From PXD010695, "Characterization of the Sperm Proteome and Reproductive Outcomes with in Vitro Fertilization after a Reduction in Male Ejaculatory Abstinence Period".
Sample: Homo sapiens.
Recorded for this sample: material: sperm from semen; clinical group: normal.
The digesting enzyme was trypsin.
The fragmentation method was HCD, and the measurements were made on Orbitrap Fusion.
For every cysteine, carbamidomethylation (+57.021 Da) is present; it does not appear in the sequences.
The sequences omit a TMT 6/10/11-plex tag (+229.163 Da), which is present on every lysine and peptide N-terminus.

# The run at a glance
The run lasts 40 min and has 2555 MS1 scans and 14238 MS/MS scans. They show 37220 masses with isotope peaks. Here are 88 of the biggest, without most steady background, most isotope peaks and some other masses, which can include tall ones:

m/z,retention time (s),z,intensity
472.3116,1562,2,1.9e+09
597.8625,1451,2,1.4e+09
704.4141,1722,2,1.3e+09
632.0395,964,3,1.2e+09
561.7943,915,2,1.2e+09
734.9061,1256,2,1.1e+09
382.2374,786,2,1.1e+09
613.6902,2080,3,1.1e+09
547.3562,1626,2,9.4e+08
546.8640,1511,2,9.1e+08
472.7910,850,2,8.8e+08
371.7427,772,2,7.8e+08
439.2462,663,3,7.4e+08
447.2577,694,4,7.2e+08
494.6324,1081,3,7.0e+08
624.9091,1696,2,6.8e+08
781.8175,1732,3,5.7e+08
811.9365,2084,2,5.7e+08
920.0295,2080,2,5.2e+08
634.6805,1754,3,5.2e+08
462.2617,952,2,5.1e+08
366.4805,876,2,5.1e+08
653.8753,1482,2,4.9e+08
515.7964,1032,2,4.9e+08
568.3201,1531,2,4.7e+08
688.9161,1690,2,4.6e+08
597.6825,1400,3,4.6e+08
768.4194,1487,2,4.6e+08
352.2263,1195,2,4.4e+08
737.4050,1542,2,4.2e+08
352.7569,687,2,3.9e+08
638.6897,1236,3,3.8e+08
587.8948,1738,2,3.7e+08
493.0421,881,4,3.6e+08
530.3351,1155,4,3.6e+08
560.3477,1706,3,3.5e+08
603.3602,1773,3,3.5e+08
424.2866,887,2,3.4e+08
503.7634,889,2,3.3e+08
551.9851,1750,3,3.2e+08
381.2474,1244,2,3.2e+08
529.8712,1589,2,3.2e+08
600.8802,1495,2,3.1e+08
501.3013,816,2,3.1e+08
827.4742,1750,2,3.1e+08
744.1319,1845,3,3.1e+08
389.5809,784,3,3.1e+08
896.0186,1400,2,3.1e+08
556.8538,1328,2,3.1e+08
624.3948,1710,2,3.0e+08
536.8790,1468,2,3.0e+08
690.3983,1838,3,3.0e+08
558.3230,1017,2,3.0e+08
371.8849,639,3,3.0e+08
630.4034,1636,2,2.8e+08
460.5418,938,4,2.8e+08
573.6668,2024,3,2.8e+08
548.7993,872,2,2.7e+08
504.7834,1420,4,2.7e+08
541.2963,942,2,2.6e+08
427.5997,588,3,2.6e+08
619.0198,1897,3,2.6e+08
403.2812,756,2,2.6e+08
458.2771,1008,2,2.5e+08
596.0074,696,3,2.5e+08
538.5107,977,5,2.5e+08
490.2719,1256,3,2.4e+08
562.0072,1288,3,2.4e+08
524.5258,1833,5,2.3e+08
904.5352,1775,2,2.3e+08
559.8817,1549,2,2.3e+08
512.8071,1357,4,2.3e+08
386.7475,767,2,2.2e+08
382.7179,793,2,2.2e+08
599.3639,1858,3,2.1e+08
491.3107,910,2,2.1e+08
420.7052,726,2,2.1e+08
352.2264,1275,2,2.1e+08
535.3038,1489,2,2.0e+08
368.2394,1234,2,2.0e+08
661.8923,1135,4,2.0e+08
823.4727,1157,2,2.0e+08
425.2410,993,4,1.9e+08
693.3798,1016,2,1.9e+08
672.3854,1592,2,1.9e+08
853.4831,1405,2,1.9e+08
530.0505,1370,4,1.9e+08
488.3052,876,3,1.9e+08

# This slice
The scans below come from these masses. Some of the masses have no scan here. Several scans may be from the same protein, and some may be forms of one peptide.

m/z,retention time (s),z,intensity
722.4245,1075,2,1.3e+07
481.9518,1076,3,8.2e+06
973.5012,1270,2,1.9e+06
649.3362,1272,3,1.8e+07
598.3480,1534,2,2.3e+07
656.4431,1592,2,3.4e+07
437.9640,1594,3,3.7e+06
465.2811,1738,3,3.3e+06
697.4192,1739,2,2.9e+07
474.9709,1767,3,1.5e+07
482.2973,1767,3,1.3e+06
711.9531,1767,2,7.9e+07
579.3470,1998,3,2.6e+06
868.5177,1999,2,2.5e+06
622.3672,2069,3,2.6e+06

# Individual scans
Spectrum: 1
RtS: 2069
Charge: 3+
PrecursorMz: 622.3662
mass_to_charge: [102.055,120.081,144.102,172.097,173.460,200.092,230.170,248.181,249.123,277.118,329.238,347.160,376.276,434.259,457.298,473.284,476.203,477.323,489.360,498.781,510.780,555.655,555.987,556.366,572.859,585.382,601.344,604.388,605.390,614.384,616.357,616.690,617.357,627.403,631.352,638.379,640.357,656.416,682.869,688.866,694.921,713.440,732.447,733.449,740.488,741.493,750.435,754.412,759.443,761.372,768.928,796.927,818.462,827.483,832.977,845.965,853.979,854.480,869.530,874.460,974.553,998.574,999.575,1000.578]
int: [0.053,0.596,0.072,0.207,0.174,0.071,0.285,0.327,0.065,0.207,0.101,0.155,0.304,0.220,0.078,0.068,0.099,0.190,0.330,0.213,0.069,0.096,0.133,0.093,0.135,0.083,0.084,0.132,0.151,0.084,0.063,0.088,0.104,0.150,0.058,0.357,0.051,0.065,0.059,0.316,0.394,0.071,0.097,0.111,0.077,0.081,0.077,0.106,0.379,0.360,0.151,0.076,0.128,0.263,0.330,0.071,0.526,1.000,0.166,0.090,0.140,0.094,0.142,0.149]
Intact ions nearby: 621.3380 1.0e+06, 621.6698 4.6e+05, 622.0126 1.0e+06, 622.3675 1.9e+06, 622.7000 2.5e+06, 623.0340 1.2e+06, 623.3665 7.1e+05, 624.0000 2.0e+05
Likeliest peptide: unknown

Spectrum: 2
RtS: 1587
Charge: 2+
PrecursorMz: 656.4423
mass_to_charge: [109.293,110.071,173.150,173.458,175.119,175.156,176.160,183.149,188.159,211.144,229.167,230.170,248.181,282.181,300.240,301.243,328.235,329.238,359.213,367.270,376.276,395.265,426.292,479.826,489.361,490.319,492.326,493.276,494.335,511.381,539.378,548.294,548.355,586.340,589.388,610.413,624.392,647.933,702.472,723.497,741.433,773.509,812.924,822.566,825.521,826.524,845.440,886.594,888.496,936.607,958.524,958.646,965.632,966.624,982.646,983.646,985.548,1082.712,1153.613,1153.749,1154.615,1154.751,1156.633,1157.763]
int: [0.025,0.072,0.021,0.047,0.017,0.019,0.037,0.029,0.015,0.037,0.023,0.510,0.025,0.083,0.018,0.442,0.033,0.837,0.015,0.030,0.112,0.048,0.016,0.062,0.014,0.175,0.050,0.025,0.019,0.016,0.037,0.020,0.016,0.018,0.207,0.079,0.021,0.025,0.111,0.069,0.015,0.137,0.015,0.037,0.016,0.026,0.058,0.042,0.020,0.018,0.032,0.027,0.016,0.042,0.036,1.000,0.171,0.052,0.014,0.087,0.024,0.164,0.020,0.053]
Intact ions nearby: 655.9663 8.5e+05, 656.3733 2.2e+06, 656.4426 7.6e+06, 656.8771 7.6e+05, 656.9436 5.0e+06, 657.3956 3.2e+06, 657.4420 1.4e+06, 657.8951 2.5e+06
Likeliest peptide: VPLAIVNK
Confidence: near certain
From: Cytoplasmic dynein 1 heavy chain 1 (DYNC1H1, Q14204)
Peak annotations: 183.149 (internal PL-CO), 211.144 (internal PL), 230.170 (whole tag), 282.181 (internal PLA), 301.243 (a1), 329.238 (b1), 376.276 (y1), 395.265 (internal PLAI), 426.292 (b2), 490.319 (y2), 492.326 (y7^2), 494.335 (internal PLAIV), 511.381 (a3), 539.378 (b3), 589.388 (y3), 610.413 (b4), 647.933 (p-NH3^2), 702.472 (y4), 723.497 (b5), 773.509 (y5), 822.566 (b6), 886.594 (y6), 936.607 (b7), 966.624 (y7-NH3), 983.646 (y7)

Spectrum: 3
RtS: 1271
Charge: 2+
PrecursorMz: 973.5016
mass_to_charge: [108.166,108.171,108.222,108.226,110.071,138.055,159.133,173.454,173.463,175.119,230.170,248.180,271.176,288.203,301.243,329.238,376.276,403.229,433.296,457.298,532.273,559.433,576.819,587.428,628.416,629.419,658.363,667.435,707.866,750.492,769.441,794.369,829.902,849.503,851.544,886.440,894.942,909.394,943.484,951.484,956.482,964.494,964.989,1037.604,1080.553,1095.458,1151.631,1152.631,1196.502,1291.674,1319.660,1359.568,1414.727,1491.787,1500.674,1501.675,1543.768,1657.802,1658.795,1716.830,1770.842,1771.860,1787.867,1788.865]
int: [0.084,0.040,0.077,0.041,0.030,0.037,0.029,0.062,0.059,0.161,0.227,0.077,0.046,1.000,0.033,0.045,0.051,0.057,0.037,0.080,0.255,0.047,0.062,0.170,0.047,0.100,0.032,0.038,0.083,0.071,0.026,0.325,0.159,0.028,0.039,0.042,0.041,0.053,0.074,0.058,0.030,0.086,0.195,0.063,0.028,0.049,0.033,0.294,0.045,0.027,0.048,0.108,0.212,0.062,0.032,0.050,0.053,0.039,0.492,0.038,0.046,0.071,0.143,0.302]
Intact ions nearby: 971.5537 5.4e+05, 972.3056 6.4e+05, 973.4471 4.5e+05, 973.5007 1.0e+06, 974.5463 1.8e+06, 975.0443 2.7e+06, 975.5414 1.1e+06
Likeliest peptide: KYTGEDFDEDLR
Confidence: near certain
From: Cytoplasmic dynein 1 heavy chain 1 (DYNC1H1, Q14204)
Peak annotations: 175.119 (y1), 230.170 (whole tag), 271.176 (y2-NH3), 288.203 (y2), 403.229 (y3), 532.273 (y4), 559.433 (a1), 576.819 (b6^2), 587.428 (b1), 707.866 (b8^2), 750.492 (b2), 794.369 (y6), 829.902 (b10^2), 851.544 (b3), 886.440 (b11^2), 909.394 (y7), 964.494 (p-H2O^2), 964.989 (p-NH3^2), 1037.604 (b5), 1095.458 (y9), 1152.631 (b6), 1196.502 (y10), 1359.568 (y11), 1414.727 (b8), 1543.768 (b9), 1658.795 (b10)

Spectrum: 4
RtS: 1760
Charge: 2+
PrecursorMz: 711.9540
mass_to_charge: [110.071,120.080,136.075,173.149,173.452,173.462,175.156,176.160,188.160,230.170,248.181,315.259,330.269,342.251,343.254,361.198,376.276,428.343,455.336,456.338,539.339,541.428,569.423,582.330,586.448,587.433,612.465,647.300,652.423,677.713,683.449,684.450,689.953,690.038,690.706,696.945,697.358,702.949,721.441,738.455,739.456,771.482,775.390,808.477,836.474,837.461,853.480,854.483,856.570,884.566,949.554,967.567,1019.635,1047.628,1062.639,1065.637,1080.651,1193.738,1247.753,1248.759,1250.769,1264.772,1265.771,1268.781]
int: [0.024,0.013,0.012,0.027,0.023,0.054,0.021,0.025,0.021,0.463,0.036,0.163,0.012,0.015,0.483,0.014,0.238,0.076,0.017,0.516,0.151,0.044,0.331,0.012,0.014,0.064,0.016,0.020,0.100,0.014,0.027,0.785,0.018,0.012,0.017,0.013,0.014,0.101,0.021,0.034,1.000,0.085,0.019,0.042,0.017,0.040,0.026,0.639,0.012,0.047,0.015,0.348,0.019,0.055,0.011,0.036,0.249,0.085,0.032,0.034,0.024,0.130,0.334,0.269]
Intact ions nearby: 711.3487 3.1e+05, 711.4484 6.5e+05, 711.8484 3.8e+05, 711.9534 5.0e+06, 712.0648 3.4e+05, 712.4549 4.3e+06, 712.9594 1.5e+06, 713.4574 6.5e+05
Likeliest peptide: ILIDSIYK
Confidence: near certain
From: 1-phosphatidylinositol 4,5-bisphosphate phosphodiesterase eta-1 (PLCH1, Q4KWH8)
Peak annotations: 136.075 (immonium Y), 230.170 (whole tag), 315.259 (a1), 343.254 (b1), 376.276 (y1), 428.343 (a2), 456.338 (b2), 539.339 (y2), 541.428 (a3), 569.423 (b3), 652.423 (y3), 684.450 (b4), 702.949 (p-H2O^2), 721.441 (y4-H2O), 739.456 (y4), 771.482 (b5), 836.474 (y5-H2O), 837.461 (y5-NH3), 854.483 (y5), 856.570 (a6), 884.566 (b6), 949.554 (y6-H2O), 967.567 (y6), 1019.635 (a7), 1047.628 (b7), 1062.639 (y7-H2O), 1080.651 (y7)

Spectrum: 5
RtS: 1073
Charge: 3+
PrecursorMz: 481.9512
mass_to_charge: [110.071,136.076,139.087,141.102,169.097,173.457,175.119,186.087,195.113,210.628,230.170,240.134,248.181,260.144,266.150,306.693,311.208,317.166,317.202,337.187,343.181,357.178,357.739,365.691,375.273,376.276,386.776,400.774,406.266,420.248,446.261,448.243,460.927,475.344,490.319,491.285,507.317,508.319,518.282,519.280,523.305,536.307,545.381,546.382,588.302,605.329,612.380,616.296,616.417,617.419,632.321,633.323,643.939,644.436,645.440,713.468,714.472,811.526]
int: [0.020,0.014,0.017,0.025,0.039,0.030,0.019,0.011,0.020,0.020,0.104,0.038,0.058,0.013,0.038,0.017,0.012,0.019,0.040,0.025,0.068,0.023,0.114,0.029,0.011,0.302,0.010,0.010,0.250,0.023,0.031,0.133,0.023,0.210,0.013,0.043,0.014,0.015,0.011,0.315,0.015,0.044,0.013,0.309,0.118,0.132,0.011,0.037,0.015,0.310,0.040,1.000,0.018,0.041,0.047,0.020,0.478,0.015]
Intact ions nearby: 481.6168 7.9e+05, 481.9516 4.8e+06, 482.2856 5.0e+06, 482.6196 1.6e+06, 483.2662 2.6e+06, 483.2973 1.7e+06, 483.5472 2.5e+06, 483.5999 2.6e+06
Likeliest peptide: SMANPPAAVK
Confidence: near certain
From: Cytoplasmic dynein 1 heavy chain 1 (DYNC1H1, Q14204)
Peak annotations: 141.102 (internal PA-CO), 169.097 (internal PA), 186.087 (internal AN), 195.113 (internal PP), 230.170 (whole tag), 240.134 (internal PAA), 266.150 (internal PPA), 317.202 (b1), 337.187 (internal PPAA), 357.739 (y5^2), 376.276 (y1), 406.266 (y6^2), 420.248 (a2), 448.243 (b2), 475.344 (y2), 491.285 (a3), 519.280 (b3), 546.382 (y3), 605.329 (a4), 616.296 (b4-NH3), 617.419 (y4), 633.323 (b4), 714.472 (y5), 811.526 (y6)

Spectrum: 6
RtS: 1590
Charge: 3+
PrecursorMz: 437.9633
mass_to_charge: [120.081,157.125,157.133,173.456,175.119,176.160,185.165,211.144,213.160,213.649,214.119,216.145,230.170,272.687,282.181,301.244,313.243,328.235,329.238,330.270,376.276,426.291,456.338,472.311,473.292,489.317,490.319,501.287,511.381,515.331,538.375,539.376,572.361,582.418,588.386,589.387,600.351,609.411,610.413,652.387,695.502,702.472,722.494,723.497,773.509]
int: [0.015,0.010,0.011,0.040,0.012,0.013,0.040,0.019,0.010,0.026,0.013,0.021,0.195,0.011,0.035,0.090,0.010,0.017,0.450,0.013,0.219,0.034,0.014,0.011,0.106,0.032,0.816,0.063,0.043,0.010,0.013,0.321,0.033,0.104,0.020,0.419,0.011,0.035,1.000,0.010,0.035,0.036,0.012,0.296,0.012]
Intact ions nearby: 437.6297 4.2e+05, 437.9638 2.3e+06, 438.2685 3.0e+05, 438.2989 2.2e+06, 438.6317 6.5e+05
The same neutral mass as scan 2, at another charge and at about the same time. The peaks in common include scan 2's b3, b4, b5, y1, y2, y3, y4 and y5.
Likeliest peptide: VPLAIVNK
Confidence: near certain
From: Cytoplasmic dynein 1 heavy chain 1 (DYNC1H1, Q14204)
Peak annotations: 185.165 (internal IV-CO), 211.144 (internal PL), 213.160 (internal IV), 214.119 (internal VN), 230.170 (whole tag), 282.181 (internal PLA), 301.244 (a1), 329.238 (b1), 376.276 (y1), 426.291 (b2), 472.311 (y2-H2O), 473.292 (y2-NH3), 490.319 (y2), 511.381 (a3), 539.376 (b3), 572.361 (y3-NH3), 582.418 (a4), 589.387 (y3), 610.413 (b4), 695.502 (a5), 702.472 (y4), 723.497 (b5), 773.509 (y5)

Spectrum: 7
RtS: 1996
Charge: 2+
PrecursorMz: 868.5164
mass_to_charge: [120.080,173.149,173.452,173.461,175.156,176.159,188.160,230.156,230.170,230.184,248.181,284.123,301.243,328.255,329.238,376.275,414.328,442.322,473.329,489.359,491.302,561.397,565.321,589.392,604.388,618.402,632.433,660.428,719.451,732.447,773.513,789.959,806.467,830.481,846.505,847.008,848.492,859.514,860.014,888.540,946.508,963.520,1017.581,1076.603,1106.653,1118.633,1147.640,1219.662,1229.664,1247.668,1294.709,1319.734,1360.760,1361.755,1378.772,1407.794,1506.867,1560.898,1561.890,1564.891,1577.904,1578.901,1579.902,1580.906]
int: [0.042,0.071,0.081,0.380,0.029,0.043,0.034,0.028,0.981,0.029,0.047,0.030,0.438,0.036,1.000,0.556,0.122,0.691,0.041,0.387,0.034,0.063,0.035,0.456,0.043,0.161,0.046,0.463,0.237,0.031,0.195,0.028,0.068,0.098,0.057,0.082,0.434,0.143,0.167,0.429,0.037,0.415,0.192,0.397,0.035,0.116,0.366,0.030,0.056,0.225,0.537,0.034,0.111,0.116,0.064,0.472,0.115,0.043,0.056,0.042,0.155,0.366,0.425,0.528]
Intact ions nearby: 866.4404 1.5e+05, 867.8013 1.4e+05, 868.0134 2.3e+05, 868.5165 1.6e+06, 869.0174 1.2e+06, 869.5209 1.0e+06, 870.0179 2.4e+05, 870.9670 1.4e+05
Likeliest peptide: VIFALDETELK
Confidence: near certain
From: EF-hand calcium-binding domain-containing protein 5 (EFCAB5, A4FU69)
Peak annotations: 120.080 (immonium F), 230.170 (whole tag), 301.243 (a1), 329.238 (b1), 376.275 (y1), 414.328 (a2), 442.322 (b2), 489.359 (y2), 561.397 (a3), 565.321 (y8-H2O^2), 589.392 (b3), 618.402 (y3), 632.433 (a4), 660.428 (b4), 719.451 (y4), 773.513 (b5), 830.481 (y5-H2O), 848.492 (y5), 859.514 (p-H2O^2), 860.014 (p-H2O^2 iso1), 888.540 (b6), 963.520 (y6), 1017.581 (b7), 1076.603 (y7), 1118.633 (b8), 1147.640 (y8), 1229.664 (b9-H2O), 1247.668 (b9), 1294.709 (y9), 1360.760 (b10), 1361.755 (b10 iso1), 1407.794 (y10)

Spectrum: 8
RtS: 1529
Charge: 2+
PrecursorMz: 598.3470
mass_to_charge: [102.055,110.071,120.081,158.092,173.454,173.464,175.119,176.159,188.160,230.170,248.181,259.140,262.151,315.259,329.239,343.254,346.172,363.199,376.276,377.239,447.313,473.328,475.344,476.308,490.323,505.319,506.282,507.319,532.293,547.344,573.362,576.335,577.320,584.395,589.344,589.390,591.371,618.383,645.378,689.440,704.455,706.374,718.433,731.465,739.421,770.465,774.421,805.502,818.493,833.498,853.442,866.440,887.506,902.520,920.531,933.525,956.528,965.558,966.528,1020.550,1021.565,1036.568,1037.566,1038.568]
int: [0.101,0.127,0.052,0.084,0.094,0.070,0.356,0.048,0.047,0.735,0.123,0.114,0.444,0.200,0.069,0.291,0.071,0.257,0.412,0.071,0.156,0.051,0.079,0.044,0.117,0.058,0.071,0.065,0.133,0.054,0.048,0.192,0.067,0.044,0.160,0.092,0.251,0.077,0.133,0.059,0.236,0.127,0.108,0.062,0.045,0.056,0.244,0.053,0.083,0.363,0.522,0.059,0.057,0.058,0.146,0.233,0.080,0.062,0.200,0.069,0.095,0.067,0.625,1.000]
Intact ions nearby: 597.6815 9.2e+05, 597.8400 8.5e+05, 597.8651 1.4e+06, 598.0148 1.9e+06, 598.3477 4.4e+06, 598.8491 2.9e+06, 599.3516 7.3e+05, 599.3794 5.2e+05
Likeliest peptide: IFTIESTR
Confidence: near certain
From: Cytoplasmic dynein 1 heavy chain 1 (DYNC1H1, Q14204)
Peak annotations: 102.055 (immonium E), 120.081 (immonium F), 158.092 (y1-NH3), 175.119 (y1), 230.170 (whole tag), 259.140 (y2-NH3), 315.259 (a1), 343.254 (b1), 346.172 (y3-NH3), 363.199 (y3), 490.323 (b2), 573.362 (b3-H2O), 589.344 (p-H2O^2), 591.371 (b3), 704.455 (b4), 706.374 (y6), 805.502 (a5), 833.498 (b5), 853.442 (y7), 902.520 (b6-H2O), 920.531 (b6)

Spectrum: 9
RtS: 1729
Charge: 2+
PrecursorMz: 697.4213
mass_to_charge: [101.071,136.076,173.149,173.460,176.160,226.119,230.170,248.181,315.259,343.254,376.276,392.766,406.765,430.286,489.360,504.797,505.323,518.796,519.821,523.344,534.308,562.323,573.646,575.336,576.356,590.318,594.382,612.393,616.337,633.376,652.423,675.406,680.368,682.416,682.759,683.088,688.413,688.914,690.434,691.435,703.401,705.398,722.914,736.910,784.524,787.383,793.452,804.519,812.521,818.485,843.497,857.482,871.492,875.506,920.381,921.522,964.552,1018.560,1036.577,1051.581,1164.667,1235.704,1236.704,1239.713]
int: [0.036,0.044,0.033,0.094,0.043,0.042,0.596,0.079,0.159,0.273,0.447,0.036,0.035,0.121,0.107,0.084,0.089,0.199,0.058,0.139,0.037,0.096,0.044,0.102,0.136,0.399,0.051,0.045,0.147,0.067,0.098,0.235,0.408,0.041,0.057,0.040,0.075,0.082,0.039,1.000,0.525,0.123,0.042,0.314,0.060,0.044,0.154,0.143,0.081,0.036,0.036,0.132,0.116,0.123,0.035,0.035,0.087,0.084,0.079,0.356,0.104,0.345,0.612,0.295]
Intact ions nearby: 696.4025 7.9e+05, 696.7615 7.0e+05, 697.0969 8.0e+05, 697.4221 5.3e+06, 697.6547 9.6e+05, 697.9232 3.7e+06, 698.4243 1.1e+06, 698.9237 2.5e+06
Likeliest peptide: LSCLPAFK
Confidence: near certain
From: Cytoplasmic dynein 1 heavy chain 1 (DYNC1H1, Q14204)
Peak annotations: 230.170 (whole tag), 315.259 (a1), 343.254 (b1), 376.276 (y1), 430.286 (b2), 523.344 (y2), 562.323 (a3), 590.318 (b3), 594.382 (y3), 675.406 (a4), 688.413 (p-H2O^2), 688.914 (p-H2O^2 iso1), 691.435 (y4), 703.401 (b4), 804.519 (y5), 843.497 (a6), 871.492 (b6), 964.552 (y6), 1018.560 (b7), 1051.581 (y7)

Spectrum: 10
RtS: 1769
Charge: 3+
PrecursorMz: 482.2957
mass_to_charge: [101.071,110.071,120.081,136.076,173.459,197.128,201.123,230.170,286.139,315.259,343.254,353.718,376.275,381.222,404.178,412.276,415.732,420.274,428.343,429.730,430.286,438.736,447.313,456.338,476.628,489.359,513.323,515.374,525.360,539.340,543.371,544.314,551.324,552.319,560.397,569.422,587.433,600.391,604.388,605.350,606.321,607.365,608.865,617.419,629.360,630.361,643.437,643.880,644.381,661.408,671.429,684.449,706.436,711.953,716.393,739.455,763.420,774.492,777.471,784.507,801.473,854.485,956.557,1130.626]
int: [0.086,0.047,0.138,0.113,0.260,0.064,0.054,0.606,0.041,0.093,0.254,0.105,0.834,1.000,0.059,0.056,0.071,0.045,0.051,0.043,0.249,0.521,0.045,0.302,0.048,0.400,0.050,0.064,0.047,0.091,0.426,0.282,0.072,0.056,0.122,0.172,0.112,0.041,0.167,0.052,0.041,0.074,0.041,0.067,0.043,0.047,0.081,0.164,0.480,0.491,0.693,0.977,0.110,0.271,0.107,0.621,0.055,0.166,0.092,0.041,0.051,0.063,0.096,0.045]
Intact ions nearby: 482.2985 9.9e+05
Relative to scan 4, this peptide measures about 21.97 Da heavier. Shared peaks include that scan's b1, b2, b3, y1, y2 and y4. Shifted by that mass: that scan's b4 to 706.436.
Likeliest peptide: ILIDSIYK + a sodium ion in place of a proton (+21.982 Da) (site open)
Confidence: likely
Close rivals: LLLDQEQK [long shot]
More than one sequence is compatible with the scan.
From: 1-phosphatidylinositol 4,5-bisphosphate phosphodiesterase eta-1 (PLCH1, Q4KWH8), if the peptide is right
Peak annotations, taking the likeliest candidate: 136.076 (immonium Y), 230.170 (whole tag), 315.259 (a1), 343.254 (b1), 376.275 (y1), 428.343 (a2), 429.730 (y5-H2O^2), 438.736 (y5^2), 456.338 (b2), 539.340 (y2), 569.422 (b3), 706.436 (b4), 739.455 (y4)

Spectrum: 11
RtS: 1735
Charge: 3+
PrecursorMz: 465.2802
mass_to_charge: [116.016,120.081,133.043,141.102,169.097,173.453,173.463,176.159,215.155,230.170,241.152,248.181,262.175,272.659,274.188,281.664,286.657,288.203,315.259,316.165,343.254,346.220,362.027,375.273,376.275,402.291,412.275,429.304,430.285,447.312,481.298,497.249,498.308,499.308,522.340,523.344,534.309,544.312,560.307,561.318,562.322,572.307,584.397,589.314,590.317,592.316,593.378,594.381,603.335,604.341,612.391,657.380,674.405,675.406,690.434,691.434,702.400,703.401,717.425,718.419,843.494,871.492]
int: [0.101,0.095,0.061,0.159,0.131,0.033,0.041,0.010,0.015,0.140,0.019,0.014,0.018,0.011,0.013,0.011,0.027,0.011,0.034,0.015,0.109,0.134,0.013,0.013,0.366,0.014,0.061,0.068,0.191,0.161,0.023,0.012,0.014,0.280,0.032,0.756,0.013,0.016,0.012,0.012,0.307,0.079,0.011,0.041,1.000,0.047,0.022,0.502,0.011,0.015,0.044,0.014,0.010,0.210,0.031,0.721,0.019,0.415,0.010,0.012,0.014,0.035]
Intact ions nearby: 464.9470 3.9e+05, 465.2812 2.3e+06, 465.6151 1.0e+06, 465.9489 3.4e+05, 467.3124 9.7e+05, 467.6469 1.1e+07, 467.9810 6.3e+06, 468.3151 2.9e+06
Same neutral mass as scan 9, in a different charge state and at about the same time. Shared peaks include that scan's b2, b3, b4, b6, y1, y2, y3 and y4.
Likeliest peptide: LSCLPAFK
Confidence: near certain
From: Cytoplasmic dynein 1 heavy chain 1 (DYNC1H1, Q14204)
Peak annotations: 120.081 (immonium F), 133.043 (immonium C(cam)), 141.102 (internal PA-CO), 169.097 (internal PA), 230.170 (whole tag), 262.175 (y2^2), 315.259 (a1), 316.165 (internal PAF), 343.254 (b1), 346.220 (y4^2), 376.275 (y1), 402.291 (a2), 412.275 (b2-H2O), 430.285 (b2), 523.344 (y2), 562.322 (a3), 572.307 (b3-H2O), 590.317 (b3), 594.381 (y3), 674.405 (y4-NH3), 675.406 (a4), 691.434 (y4), 703.401 (b4), 843.494 (a6), 871.492 (b6)

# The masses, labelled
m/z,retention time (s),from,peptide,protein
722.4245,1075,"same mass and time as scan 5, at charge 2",SMANPPAAVK,DYNC1H1
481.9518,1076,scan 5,SMANPPAAVK,DYNC1H1
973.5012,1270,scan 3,KYTGEDFDEDLR,DYNC1H1
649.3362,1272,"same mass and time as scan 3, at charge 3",KYTGEDFDEDLR,DYNC1H1
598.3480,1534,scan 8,IFTIESTR,DYNC1H1
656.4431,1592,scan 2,VPLAIVNK,DYNC1H1
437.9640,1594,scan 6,VPLAIVNK,DYNC1H1
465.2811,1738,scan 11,LSCLPAFK,DYNC1H1
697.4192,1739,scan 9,LSCLPAFK,DYNC1H1
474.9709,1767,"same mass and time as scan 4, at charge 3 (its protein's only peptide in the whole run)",ILIDSIYK,PLCH1 (rests on one peptide)
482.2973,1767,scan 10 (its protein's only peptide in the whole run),"ILIDSIYK, carrying a sodium ion in place of a proton (+21.982 Da) at an undetermined site (uncertain)","PLCH1, if the peptide is right (rests on one peptide)"
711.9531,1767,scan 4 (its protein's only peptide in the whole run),ILIDSIYK,PLCH1 (rests on one peptide)
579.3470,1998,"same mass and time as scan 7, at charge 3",VIFALDETELK,EFCAB5
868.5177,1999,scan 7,VIFALDETELK,EFCAB5
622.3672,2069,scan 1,unassigned,-

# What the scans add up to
- Scans 2, 3, 5, 6, 8, 9 and 11: 5 peptides of Cytoplasmic dynein 1 heavy chain 1 (DYNC1H1, Q14204). These scans cover residues 717-724, 760-767, 2966-2977, 3309-3318 and 3938-3945 of its 4646 residues.